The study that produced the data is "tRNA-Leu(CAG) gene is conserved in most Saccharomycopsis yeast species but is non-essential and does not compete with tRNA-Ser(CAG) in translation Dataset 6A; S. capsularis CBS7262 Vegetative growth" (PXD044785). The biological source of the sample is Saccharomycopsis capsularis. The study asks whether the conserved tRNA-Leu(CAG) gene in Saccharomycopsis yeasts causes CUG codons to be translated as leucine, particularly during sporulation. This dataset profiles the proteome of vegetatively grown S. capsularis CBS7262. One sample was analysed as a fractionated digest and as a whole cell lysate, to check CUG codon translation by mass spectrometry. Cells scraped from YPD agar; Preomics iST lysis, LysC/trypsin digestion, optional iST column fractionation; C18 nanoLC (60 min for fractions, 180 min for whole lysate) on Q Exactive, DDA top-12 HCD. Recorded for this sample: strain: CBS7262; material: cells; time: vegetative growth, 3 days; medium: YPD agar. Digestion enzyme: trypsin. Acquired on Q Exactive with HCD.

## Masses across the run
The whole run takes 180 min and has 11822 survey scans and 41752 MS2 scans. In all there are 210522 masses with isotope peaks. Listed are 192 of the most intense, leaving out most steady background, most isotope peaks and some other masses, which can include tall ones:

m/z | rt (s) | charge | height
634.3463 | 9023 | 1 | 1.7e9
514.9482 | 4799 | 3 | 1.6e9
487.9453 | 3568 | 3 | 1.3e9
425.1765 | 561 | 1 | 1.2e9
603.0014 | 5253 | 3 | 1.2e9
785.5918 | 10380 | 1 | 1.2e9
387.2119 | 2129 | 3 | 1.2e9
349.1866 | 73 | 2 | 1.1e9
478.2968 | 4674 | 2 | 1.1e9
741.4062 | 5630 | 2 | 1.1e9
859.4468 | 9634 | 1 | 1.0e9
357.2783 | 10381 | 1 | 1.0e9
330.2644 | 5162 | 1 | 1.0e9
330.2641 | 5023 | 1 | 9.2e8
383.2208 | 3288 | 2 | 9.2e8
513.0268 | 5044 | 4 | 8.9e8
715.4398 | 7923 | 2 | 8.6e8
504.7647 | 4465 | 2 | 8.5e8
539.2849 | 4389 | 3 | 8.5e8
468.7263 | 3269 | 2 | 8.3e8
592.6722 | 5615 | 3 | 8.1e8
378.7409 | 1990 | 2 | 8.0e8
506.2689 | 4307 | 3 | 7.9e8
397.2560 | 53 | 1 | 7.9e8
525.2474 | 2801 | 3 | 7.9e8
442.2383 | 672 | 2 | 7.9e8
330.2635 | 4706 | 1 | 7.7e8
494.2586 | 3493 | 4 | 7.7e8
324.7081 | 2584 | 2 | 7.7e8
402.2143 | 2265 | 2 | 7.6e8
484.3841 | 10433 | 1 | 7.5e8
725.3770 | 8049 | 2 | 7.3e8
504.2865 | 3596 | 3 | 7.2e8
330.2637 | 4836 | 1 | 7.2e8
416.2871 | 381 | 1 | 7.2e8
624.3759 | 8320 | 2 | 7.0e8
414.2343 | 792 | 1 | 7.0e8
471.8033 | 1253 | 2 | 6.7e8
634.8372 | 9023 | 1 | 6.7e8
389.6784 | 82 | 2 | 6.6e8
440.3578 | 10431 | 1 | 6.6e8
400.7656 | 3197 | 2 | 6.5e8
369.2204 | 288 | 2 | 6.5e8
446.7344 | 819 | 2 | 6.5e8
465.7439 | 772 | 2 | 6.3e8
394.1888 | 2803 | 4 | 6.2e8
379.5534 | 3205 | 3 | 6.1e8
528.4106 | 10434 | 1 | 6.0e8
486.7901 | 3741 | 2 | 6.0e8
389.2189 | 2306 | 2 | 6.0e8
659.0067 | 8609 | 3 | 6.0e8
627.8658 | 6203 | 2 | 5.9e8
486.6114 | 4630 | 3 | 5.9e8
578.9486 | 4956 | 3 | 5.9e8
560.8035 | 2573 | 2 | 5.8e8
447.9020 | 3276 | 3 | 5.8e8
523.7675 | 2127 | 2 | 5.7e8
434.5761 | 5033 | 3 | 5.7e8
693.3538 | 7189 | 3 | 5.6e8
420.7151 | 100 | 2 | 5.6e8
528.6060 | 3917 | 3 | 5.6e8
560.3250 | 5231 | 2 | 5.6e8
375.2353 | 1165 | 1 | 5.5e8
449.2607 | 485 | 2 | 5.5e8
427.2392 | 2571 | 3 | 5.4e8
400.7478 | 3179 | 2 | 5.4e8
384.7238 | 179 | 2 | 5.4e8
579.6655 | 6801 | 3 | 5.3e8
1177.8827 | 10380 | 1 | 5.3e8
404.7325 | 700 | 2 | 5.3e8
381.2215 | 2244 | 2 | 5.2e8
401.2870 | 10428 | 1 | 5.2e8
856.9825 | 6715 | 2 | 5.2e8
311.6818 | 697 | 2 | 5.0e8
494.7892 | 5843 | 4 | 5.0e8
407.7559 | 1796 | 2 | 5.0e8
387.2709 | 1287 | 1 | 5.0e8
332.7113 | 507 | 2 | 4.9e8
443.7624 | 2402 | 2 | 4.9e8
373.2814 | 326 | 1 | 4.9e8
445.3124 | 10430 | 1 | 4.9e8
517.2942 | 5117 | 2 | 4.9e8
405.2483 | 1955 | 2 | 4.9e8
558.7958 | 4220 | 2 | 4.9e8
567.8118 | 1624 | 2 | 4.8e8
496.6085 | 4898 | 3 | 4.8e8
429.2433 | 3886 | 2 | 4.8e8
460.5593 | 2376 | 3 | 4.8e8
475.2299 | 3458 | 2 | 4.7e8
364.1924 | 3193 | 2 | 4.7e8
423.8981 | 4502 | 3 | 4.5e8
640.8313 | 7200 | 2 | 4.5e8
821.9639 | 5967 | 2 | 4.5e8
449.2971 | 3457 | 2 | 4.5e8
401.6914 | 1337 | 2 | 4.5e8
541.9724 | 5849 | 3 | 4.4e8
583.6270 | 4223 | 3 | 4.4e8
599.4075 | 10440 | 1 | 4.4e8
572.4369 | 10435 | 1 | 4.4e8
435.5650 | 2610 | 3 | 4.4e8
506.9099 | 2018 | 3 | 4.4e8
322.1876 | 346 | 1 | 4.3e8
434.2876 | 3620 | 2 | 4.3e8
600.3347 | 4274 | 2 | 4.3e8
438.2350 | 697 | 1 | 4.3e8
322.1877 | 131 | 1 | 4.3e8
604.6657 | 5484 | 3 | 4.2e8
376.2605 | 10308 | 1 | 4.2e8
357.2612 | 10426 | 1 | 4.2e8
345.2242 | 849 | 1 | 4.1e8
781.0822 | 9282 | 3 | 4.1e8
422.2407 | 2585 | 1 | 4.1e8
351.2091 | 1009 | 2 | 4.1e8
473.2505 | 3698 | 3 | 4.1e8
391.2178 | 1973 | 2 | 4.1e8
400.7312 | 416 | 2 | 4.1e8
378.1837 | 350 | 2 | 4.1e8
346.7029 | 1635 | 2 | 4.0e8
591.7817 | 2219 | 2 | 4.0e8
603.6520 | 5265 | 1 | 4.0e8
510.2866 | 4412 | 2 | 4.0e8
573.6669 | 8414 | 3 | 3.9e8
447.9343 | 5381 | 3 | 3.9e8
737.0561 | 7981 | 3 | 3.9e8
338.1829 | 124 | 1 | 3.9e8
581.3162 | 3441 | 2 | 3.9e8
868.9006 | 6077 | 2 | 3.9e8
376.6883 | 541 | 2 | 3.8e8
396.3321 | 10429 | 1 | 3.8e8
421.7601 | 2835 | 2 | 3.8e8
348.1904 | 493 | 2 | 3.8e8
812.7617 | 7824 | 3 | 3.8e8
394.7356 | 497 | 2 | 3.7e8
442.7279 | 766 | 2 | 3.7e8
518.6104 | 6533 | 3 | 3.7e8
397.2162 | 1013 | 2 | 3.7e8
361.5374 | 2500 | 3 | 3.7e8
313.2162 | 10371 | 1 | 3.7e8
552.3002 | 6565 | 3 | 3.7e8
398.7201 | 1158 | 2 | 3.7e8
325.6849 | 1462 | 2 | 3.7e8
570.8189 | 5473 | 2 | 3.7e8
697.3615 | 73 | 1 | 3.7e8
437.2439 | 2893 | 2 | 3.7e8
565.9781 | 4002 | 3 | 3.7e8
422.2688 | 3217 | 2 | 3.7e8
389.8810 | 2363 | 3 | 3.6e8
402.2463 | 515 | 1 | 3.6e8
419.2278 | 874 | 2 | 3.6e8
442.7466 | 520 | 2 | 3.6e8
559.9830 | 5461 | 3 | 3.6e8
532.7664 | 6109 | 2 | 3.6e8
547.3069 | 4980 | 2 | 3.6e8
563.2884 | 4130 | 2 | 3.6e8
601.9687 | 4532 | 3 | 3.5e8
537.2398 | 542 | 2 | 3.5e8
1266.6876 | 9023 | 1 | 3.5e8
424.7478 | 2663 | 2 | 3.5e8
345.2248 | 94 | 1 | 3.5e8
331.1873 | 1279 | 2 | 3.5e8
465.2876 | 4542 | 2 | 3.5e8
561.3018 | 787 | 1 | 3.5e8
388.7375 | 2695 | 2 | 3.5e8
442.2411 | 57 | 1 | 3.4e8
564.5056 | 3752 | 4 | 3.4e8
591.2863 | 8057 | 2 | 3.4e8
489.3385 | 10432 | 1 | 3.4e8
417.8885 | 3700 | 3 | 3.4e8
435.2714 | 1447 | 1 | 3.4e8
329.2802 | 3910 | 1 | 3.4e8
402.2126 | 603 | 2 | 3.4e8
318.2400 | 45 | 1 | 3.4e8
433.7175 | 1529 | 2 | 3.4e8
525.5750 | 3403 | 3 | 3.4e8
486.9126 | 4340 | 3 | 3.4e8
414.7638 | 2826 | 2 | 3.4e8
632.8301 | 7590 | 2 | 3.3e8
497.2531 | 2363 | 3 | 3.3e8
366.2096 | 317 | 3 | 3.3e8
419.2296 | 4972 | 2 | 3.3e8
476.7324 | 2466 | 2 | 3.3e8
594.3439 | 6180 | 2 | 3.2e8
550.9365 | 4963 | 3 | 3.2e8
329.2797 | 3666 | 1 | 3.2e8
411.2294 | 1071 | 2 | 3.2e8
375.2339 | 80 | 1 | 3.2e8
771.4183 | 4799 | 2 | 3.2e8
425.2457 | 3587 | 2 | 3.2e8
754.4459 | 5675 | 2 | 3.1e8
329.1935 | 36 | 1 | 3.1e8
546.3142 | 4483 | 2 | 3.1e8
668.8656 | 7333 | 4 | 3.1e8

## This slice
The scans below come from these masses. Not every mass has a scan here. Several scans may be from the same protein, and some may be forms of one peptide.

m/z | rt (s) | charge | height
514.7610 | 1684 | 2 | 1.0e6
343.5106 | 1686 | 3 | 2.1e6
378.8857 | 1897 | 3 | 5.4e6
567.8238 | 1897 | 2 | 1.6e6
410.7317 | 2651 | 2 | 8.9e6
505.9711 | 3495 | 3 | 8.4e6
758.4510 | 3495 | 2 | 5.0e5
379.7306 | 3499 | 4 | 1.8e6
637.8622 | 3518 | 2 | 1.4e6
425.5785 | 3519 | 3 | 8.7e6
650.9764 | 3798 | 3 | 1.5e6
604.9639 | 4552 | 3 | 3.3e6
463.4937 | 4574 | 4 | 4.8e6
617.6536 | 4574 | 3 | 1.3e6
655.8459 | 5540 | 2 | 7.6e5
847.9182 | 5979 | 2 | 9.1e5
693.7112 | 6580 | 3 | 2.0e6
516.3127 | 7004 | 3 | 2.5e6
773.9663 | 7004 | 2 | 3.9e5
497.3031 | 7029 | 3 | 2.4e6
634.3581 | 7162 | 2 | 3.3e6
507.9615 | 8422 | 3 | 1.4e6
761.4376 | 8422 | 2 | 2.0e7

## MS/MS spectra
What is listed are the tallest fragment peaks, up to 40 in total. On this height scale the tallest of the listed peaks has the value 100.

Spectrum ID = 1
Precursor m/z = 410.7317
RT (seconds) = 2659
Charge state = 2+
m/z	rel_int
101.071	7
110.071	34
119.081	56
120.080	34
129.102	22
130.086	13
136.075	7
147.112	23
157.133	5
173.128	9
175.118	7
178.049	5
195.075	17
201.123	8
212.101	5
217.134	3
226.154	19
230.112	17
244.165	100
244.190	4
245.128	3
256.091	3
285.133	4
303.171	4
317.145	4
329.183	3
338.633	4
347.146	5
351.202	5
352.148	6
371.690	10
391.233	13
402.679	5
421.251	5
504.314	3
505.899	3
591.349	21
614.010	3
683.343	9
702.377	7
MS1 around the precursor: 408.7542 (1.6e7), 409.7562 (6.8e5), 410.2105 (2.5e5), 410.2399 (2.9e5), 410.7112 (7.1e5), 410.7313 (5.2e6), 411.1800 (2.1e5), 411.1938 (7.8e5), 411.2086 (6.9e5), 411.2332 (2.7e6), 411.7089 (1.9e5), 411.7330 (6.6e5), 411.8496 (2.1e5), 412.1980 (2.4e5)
Annotated peaks: imm. Q 101.071; imm. F 120.080; y1-H2O 129.102; y1-NH3 130.086; y1 147.112; int. SL-CO 173.128; int. SL 201.123; b2-H2O 212.101; int. FP-CO 217.134; y2-H2O 226.154; b2 230.112; y2 244.165; int. FP 245.128; b3 317.145; int. QSL 329.183; y6-H2O^2 351.202; y3 391.233; y4 504.314; y5 591.349; y6-NH3 702.377
Proposed peptide: TQSLFPK (very high, 99%)

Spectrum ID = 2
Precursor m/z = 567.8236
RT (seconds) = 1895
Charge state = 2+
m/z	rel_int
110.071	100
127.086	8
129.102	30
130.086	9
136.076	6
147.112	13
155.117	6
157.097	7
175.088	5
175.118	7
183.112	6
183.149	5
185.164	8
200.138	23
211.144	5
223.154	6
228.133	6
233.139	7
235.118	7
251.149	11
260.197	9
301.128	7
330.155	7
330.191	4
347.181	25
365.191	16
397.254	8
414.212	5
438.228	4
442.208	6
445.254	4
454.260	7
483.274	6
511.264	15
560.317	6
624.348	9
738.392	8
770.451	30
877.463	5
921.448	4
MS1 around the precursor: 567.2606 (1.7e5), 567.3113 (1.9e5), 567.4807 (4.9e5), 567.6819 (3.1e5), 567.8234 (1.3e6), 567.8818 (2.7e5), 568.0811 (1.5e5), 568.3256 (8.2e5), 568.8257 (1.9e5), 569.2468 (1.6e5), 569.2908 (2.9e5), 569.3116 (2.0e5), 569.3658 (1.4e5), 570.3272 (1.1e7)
Annotated peaks: imm. H 110.071; y1-H2O 129.102; y1-NH3 130.086; imm. Y 136.076; y1 147.112; int. PI-CO 183.149; a2 200.138; int. PI 211.144; int. IH-CO 223.154; b2 228.133; int. HP 235.118; int. IH 251.149; y2 260.197; int. YH 301.128; b3-H2O 347.181; b3 365.191; y3 397.254; int. IYH 414.212; b7^2 438.228; y7^2 454.260; int. HPIY 511.264; y4 560.317; int. PIYHI 624.348; b6 738.392; y6 770.451
Proposed peptide: NIHPIYHIK (very high, 99%)

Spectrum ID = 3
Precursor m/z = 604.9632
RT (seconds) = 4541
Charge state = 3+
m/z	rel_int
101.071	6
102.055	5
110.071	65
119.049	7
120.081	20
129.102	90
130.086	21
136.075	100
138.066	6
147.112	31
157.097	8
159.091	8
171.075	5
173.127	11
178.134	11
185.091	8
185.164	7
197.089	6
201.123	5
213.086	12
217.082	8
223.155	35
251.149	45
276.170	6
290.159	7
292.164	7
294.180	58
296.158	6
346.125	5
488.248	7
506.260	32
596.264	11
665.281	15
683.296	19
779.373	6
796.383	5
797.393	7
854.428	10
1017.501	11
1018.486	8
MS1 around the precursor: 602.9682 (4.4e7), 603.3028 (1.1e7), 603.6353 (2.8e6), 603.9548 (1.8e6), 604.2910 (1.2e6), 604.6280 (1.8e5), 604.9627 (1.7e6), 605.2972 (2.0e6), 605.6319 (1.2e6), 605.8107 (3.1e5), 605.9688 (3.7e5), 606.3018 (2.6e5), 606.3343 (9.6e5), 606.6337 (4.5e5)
Annotated peaks: none
Proposed peptide: no reliable match

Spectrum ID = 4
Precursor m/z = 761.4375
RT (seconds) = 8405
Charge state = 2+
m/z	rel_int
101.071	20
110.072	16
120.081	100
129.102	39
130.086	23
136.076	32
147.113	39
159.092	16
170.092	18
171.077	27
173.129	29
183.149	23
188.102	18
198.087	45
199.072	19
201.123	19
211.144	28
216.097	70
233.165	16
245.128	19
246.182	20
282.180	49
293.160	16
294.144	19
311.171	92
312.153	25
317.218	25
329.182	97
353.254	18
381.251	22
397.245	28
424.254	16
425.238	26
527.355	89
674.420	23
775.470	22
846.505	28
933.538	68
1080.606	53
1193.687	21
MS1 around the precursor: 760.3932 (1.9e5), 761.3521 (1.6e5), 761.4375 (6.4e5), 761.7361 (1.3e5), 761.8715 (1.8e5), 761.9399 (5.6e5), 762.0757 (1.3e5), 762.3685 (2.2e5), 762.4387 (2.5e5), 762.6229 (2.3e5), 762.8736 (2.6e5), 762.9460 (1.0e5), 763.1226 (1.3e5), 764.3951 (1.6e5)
Annotated peaks: a1 101.071; imm. F 120.081; y1-H2O 129.102; y1-NH3 130.086; y1 147.113; int. SL-CO 173.129; int. PL-CO 183.149; a2 188.102; b2-H2O 198.087; b2-NH3 199.072; int. SL 201.123; int. PL 211.144; b2 216.097; int. FP 245.128; y2 246.182; int. PLA 282.180; b3-H2O 311.171; b3-NH3 312.153; y3 317.218; b3 329.182; int. PLAV 381.251; b4-H2O 424.254; b4-NH3 425.238; y5 527.355; y6 674.420; y7 775.470; y8 846.505; y9 933.538; y10 1080.606; y11 1193.687
Proposed peptide: QSLLFSATFPLAVK (very high, 99%)

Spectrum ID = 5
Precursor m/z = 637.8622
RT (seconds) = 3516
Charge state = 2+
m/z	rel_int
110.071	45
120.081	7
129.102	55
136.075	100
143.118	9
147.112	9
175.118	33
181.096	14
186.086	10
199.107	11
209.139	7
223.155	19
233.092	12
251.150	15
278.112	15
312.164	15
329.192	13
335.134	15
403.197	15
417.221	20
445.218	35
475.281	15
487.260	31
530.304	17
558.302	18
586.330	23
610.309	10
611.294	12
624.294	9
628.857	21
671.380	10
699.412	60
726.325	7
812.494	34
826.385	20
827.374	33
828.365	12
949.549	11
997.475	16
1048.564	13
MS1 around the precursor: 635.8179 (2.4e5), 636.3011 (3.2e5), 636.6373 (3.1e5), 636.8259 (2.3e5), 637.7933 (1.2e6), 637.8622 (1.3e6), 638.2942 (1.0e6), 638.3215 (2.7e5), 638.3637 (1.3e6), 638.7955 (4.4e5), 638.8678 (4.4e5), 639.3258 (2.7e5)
Annotated peaks: imm. H 110.071; y1 175.118; a2 199.107; int. HI-CO 223.155; int. HI 251.150; y3-NH3 312.164; y3 329.192; b4-H2O 445.218; y9^2 475.281; y5 487.260; b5-H2O 558.302; y6 586.330; precursor-H2O^2 628.857; b6-H2O 671.380; y7 699.412; y8 812.494; y9 949.549
Proposed peptide: EPVHILVGTPGR (very high, 99%)

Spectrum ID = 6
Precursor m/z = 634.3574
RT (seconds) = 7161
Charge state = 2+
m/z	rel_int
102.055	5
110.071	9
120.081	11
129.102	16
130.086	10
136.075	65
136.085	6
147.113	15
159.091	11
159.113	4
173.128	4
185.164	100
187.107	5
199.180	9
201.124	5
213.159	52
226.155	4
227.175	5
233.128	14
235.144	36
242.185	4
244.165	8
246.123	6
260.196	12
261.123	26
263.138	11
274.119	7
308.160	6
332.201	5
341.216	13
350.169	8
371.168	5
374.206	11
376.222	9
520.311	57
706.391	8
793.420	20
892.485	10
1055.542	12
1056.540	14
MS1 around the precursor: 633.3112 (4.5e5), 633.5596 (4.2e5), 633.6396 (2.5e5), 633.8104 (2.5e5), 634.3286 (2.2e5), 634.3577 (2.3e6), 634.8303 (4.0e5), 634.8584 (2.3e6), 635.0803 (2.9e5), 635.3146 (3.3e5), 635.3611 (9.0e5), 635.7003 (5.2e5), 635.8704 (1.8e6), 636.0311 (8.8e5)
Annotated peaks: y1-H2O 129.102; y1-NH3 130.086; imm. Y 136.075; y1 147.113; imm. W 159.091; int. VS-CO 159.113; a2 185.164; int. VS 187.107; b2 213.159; int. PY-CO 233.128; int. VY-CO 235.144; y2-H2O 242.185; int. SW-CO 246.123; y2 260.196; int. PY 261.123; int. VY 263.138; int. SW 274.119; int. YVS 350.169; int. SWP 371.168; int. PYL 374.206; b3 376.222; y4 520.311; y5 706.391; y6 793.420; y7 892.485
Proposed peptide: IVYVSWPYLK (very high, 99%)

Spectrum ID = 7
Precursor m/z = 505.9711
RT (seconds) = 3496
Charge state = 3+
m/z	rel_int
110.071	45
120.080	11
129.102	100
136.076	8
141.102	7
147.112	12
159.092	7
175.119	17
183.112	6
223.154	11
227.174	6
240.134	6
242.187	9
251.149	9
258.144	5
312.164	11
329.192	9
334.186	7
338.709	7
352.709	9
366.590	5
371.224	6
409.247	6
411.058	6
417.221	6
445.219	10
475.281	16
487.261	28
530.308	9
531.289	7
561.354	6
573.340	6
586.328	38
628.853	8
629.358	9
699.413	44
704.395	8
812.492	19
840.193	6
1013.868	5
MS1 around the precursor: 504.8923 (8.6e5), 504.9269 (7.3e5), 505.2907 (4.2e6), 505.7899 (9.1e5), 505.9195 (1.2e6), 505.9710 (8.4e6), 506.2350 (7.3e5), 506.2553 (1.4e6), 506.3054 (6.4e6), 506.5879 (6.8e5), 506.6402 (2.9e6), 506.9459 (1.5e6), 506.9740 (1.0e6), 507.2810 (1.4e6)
Compared with scan 5, this peptide measures about 241.18 Da heavier. Recurring here: scan 5's y1, y3, y5, y6, y7, y8 and y9^2.
Annotated peaks: imm. H 110.071; y1 175.119; int. HI-CO 223.154; int. IL 227.174; int. KE-H2O 240.134; b2 242.187; int. HI 251.149; int. KE 258.144; y3-NH3 312.164; y3 329.192; int. PVH 334.186; b6^2 352.709; b3 371.224; b7^2 409.247; y9^2 475.281; y5 487.261; y11^2 573.340; y6 586.328; y12-H2O^2 628.853; y12-NH3^2 629.358; y7 699.413; y8 812.492
Proposed peptide: LKEPVHILVGTPGR (very high, 99%)

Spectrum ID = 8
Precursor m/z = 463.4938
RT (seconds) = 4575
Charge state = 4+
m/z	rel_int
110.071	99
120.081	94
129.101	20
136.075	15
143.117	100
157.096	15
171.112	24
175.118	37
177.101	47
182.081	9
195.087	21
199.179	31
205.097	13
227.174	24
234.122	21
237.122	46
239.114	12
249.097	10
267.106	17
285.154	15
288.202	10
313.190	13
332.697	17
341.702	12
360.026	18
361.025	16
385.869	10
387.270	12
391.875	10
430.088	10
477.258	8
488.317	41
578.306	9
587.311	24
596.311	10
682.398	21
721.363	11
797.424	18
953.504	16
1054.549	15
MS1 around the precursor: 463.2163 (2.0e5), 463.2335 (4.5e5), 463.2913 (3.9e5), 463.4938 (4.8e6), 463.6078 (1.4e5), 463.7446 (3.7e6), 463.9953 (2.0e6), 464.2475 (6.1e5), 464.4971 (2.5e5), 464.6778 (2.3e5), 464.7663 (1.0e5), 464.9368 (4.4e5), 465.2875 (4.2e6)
Annotated peaks: imm. H 110.071; imm. F 120.081; a2 129.101; int. GI-CO 143.117; b2 157.096; int. GI 171.112; y1 175.118; int. GH 195.087; int. HT 239.114; int. EH-H2O 249.097; int. EH 267.106; int. GIN 285.154; y2 288.202; y5^2 313.190; y6-H2O^2 332.697; y6^2 341.702; y3 387.270; y9^2 477.258; y4 488.317; y11-H2O^2 587.311; y11^2 596.311; y6 682.398; y7 797.424; y9 953.504
Proposed peptide: VGINFEHTGVDGHTVLR (very high, 99%)

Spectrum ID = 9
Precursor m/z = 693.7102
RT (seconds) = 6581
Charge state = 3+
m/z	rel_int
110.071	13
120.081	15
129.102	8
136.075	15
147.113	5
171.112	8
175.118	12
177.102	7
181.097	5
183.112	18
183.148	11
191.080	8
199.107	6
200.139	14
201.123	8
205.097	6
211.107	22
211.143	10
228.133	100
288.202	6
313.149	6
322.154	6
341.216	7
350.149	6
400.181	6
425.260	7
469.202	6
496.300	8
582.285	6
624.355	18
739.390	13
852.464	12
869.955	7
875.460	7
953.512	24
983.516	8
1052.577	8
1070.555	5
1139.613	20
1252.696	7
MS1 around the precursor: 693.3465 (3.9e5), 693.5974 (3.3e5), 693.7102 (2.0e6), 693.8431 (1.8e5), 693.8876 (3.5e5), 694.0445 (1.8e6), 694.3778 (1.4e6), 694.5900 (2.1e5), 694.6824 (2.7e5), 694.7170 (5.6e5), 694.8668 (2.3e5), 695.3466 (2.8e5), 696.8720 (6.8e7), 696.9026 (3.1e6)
Annotated peaks: imm. H 110.071; int. PT-CO 171.112; y1 175.118; int. PT-H2O 181.097; int. SI-H2O 183.112; int. LP-CO 183.148; int. PT 199.107; a2 200.139; int. SI 201.123; b2-NH3 211.107; int. LP 211.143; b2 228.133; y2 288.202; int. PTN 313.149; b3 341.216; int. PTNS 400.181; y3 425.260; y4 496.300; y5 624.355; y7 852.464; y16^2 869.955; y8 953.512; y18^2 983.516; y9 1052.577; y10 1139.613; y11 1252.696
Proposed peptide: LNLPTNSSISVTLDQAHLR (very high, 99%)

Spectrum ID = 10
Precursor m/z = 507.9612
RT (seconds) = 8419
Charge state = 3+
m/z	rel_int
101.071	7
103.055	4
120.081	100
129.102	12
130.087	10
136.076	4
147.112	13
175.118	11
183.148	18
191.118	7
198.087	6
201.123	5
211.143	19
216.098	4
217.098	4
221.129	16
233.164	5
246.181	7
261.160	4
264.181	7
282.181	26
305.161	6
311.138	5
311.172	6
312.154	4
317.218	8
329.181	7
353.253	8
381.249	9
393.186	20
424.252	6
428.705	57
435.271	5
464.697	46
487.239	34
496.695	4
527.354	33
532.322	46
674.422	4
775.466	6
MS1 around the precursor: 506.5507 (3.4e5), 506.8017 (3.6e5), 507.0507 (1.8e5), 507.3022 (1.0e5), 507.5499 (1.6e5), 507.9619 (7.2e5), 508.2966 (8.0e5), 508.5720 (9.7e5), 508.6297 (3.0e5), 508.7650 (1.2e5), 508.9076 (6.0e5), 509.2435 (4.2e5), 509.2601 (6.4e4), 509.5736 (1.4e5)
Same neutral mass as scan 4, in a different charge state and at about the same time. The peaks in common include that scan's b2, b3, y1, y2, y3, y5, y6 and y7.
Annotated peaks: a1 101.071; imm. F 120.081; y1-H2O 129.102; y1-NH3 130.087; y1 147.112; b2-H2O 198.087; b2 216.098; y2 246.181; y5^2 264.181; int. PLA 282.181; b3-H2O 311.172; b3-NH3 312.154; y3 317.218; b3 329.181; int. PLAV 381.249; b4-H2O 424.252; y5 527.354; y6 674.422; y7 775.466
Proposed peptide: QSLLFSATFPLAVK (very high, 99%)

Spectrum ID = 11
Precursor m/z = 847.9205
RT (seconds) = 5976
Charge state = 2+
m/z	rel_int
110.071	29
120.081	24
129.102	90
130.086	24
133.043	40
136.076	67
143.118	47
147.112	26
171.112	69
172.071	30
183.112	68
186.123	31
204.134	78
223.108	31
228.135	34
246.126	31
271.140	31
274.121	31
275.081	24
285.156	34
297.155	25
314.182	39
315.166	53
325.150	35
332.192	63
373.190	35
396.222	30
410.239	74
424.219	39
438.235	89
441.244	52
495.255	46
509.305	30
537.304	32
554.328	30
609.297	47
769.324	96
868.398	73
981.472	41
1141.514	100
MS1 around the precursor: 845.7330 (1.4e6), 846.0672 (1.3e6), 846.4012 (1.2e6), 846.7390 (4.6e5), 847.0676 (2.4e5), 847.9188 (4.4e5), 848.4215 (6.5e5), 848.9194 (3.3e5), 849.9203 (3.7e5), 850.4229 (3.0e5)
Annotated peaks: y1-H2O 129.102; y1-NH3 130.086; imm. C(cam) 133.043; imm. Y 136.076; a2 143.118; y1 147.112; b2 171.112; int. GN 172.071; y2-H2O 186.123; y2 204.134; int. GLG 228.135; int. C[+57.0215]L-CO 246.126; int. GNV 271.140; int. C[+57.0215]L 274.121; int. C[+57.0215]N 275.081; int. LGN 285.156; y3-H2O 314.182; y3-NH3 315.166; y3 332.192; int. VC[+57.0215]L 373.190; b5-NH3 438.235; y4 495.255; b6-NH3 537.304; b6 554.328; y5 609.297; y6 769.324; y7 868.398; y8 981.472; y9 1141.514
Proposed peptide: IGLGNVC[+57.0215]LVC[+57.0215]NYQGK (very high, 99%)

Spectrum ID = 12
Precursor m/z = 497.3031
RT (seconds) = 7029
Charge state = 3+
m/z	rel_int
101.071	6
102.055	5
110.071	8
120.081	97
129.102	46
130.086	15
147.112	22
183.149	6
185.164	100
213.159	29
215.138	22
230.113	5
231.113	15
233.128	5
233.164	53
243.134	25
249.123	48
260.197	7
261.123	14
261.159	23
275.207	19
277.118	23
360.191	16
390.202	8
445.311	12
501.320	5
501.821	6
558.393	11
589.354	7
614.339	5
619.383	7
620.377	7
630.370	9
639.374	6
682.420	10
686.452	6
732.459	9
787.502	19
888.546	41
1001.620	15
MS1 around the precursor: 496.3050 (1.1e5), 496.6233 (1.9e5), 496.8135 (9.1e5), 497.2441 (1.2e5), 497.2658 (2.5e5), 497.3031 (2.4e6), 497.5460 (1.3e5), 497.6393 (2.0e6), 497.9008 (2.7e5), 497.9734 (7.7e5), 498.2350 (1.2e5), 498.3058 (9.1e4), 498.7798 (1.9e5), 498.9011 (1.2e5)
Annotated peaks: imm. Q 101.071; imm. E 102.055; imm. F 120.081; y1-H2O 129.102; y1-NH3 130.086; y1 147.112; a2 185.164; b2 213.159; int. LT 215.138; int. TQ 230.113; int. FL-CO 233.164; int. LE 243.134; int. EF-CO 249.123; int. FL 261.159; y2 275.207; int. EF 277.118; int. LEF 390.202; y4 445.311; y9^2 501.320; y9^2 13C 501.821; y5 558.393; y11-H2O^2 630.370; y11^2 639.374; y6 686.452; y7 787.502; y8 888.546
Proposed peptide: VLEFLTTQLGLKK (very high, 99%)

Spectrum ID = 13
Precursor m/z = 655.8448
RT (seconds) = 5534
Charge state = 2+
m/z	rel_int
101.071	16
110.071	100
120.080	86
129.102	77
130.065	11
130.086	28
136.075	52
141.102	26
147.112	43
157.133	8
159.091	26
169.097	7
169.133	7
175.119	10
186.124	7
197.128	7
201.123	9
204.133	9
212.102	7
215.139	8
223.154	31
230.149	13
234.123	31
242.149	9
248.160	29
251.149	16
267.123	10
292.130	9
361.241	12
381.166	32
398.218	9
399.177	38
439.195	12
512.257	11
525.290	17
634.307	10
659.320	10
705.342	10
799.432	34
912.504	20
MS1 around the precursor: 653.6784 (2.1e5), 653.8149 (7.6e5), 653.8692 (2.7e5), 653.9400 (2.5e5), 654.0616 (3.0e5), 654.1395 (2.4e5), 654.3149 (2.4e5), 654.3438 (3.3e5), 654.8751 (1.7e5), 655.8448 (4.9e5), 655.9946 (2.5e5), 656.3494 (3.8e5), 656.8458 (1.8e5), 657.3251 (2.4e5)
Annotated peaks: imm. Q 101.071; imm. H 110.071; imm. F 120.080; y1-H2O 129.102; y1-NH3 130.086; imm. Y 136.075; y1 147.112; int. LT-H2O 197.128; int. LT 215.139; int. HI-CO 223.154; y2-H2O 230.149; a2 234.123; int. QL 242.149; y2 248.160; int. HI 251.149; int. YQ 292.130; y3 361.241; b3-H2O 381.166; int. FHI 398.218; b3 399.177; int. FYQ 439.195; b4 512.257; y8^2 525.290; b5 659.320; y6 799.432; y7 912.504
Proposed peptide: NFHIFYQLTK (very high, 99%)

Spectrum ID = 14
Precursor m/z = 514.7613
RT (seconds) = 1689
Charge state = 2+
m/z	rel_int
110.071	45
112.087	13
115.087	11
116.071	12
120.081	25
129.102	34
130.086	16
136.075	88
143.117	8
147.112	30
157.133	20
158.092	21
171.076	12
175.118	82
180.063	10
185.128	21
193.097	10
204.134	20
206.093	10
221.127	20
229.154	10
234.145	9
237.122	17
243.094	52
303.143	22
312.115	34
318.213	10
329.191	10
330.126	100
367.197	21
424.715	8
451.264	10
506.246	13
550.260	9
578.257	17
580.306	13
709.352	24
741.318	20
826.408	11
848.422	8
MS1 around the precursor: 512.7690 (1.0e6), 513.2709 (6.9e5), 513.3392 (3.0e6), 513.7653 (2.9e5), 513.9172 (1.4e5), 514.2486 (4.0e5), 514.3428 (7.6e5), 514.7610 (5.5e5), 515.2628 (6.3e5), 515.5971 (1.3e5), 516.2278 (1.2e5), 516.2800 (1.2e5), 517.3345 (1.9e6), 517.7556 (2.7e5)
Annotated peaks: imm. R-NH3 112.087; imm. Y 136.075; y1-NH3 158.092; y1 175.118; b2-NH3 303.143; y6-NH3^2 424.715; y3 451.264; precursor-NH3^2 506.246; a4 550.260; b4 578.257; y4 580.306; y5 709.352; b5 741.318; y6-NH3 848.422
Proposed peptide: YREEYLR (very high, 99%)

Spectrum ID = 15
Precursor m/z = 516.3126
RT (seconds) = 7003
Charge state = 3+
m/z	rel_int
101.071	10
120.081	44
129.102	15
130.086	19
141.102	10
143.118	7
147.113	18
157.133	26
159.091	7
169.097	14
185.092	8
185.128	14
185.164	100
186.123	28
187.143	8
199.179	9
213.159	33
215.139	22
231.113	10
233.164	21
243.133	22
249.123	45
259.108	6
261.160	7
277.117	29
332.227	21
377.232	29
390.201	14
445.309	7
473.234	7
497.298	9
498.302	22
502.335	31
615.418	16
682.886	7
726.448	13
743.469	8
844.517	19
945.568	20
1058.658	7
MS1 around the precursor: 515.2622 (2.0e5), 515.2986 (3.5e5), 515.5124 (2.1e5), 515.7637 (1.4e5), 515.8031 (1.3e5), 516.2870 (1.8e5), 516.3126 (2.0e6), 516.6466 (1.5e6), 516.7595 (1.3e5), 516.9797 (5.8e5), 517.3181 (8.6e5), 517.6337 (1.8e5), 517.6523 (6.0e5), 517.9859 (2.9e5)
Relative to scan 12, this peptide measures about 57.03 Da heavier. Shared peaks include that scan's b2 and y1. Moved by the same mass: scan 12's y2 to 332.227, y4 to 502.335, y5 to 615.418, y6 to 743.469, y7 to 844.517.
Annotated peaks: imm. Q 101.071; imm. F 120.081; y1-H2O 129.102; y1-NH3 130.086; y1 147.113; a2 185.164; int. LT-CO 187.143; b2 213.159; int. LT 215.139; int. FL-CO 233.164; int. LE 243.133; int. EF-CO 249.123; int. EF-H2O 259.108; int. FL 261.160; int. EF 277.117; y2 332.227; int. LEF 390.201; y3 445.309; y4 502.335; y5 615.418; y6-NH3 726.448; y6 743.469; y7 844.517; y8 945.568; y9 1058.658
Proposed peptide: VLEFLTTQLGLK[+57.0215]K (high, 90%)

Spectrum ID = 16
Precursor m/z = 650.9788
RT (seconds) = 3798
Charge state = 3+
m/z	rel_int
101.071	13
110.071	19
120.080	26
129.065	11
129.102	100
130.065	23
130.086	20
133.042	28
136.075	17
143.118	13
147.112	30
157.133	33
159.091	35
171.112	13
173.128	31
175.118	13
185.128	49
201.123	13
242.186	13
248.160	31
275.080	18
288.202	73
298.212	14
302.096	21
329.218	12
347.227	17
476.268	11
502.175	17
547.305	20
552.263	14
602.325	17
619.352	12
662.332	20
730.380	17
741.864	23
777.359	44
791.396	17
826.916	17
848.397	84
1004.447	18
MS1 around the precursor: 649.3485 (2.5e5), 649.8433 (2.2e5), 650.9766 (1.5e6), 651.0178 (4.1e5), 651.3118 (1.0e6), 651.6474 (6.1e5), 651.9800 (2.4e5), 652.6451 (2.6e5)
Annotated peaks: imm. Q 101.071; y1-H2O 129.102; y1-NH3 130.086; imm. C(cam) 133.042; y1 147.112; imm. W 159.091; b2 242.186; y2 248.160; int. ADD 302.096; b3 329.218; y3 347.227; y4 476.268; y5 547.305; b9^2 552.263; b5 602.325; y6 662.332; b6 730.380; y7 777.359; y8 848.397; b8 1004.447
Proposed peptide: KISSWQC[+57.0215]NVADDAEVTK (very high, 99%)

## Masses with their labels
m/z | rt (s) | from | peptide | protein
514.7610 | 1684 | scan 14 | YREEYLR | KRR1 small subunit processome component (A0AAV5QFJ0)
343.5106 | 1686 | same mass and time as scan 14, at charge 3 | YREEYLR | KRR1 small subunit processome component (A0AAV5QFJ0)
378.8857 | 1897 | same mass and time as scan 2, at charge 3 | NIHPIYHIK | KRR1 small subunit processome component (A0AAV5QFJ0)
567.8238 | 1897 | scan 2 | NIHPIYHIK | KRR1 small subunit processome component (A0AAV5QFJ0)
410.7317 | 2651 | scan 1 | TQSLFPK | D-arabinitol 2-dehydrogenase [ribulose-forming] (A0AAV5QMT1)
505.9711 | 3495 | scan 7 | LKEPVHILVGTPGR | ATP-dependent RNA helicase DHH1 (A0AAV5QFQ7)
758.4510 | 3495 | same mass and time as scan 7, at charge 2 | LKEPVHILVGTPGR | ATP-dependent RNA helicase DHH1 (A0AAV5QFQ7)
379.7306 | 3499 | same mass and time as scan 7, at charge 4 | LKEPVHILVGTPGR | ATP-dependent RNA helicase DHH1 (A0AAV5QFQ7)
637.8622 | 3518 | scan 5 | EPVHILVGTPGR | ATP-dependent RNA helicase DHH1 (A0AAV5QFQ7)
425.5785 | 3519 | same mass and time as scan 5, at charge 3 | EPVHILVGTPGR | ATP-dependent RNA helicase DHH1 (A0AAV5QFQ7)
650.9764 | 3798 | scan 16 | KISSWQC[+57.0215]NVADDAEVTK | D-arabinitol 2-dehydrogenase [ribulose-forming] (A0AAV5QMT1)
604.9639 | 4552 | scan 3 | unassigned | -
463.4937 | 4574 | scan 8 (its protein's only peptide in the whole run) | VGINFEHTGVDGHTVLR | Carnitine O-acetyltransferase (A0AAV5QIH0) (rests on one peptide)
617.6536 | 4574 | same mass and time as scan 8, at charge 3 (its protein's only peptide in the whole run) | VGINFEHTGVDGHTVLR | Carnitine O-acetyltransferase (A0AAV5QIH0) (rests on one peptide)
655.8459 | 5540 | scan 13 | NFHIFYQLTK | Myosin 5 (A0AAV5QW72)
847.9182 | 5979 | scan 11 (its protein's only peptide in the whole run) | IGLGNVC[+57.0215]LVC[+57.0215]NYQGK | Rei1 protein (A0AAV5QGT8) (rests on one peptide)
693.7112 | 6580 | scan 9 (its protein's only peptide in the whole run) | LNLPTNSSISVTLDQAHLR | Diphosphomevalonate decarboxylase (A0AAV5QSD4) (rests on one peptide)
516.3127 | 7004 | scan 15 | VLEFLTTQLGLK[+57.0215]K | Translation initiation factor eIF1 (A0AAV5QVD0)
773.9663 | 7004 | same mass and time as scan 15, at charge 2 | VLEFLTTQLGLK[+57.0215]K | Translation initiation factor eIF1 (A0AAV5QVD0)
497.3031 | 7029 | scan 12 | VLEFLTTQLGLKK | Translation initiation factor eIF1 (A0AAV5QVD0)
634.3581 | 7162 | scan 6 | IVYVSWPYLK | 5'-3' exoribonuclease 1 (A0AAV5QQC8)
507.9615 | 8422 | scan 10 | QSLLFSATFPLAVK | ATP-dependent RNA helicase DHH1 (A0AAV5QFQ7)
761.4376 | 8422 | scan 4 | QSLLFSATFPLAVK | ATP-dependent RNA helicase DHH1 (A0AAV5QFQ7)

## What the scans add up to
- Scans 1 and 16: 2 peptides of D-arabinitol 2-dehydrogenase [ribulose-forming] (DASC09_033790, A0AAV5QMT1, Saccharomycopsis crataegensis). These scans cover residues 2-8 and 83-99 of its 283 residues.
- Scans 2 and 14: 2 peptides of KRR1 small subunit processome component (DASC09_007170, A0AAV5QFJ0, Saccharomycopsis crataegensis). These scans cover residues 48-54 and 193-201 of its 378 residues.
- Scans 4, 5, 7 and 10: 3 peptides of ATP-dependent RNA helicase DHH1 (DASC09_008860, A0AAV5QFQ7, Saccharomycopsis crataegensis). These scans cover residues 145-158 and 205-218 of its 465 residues.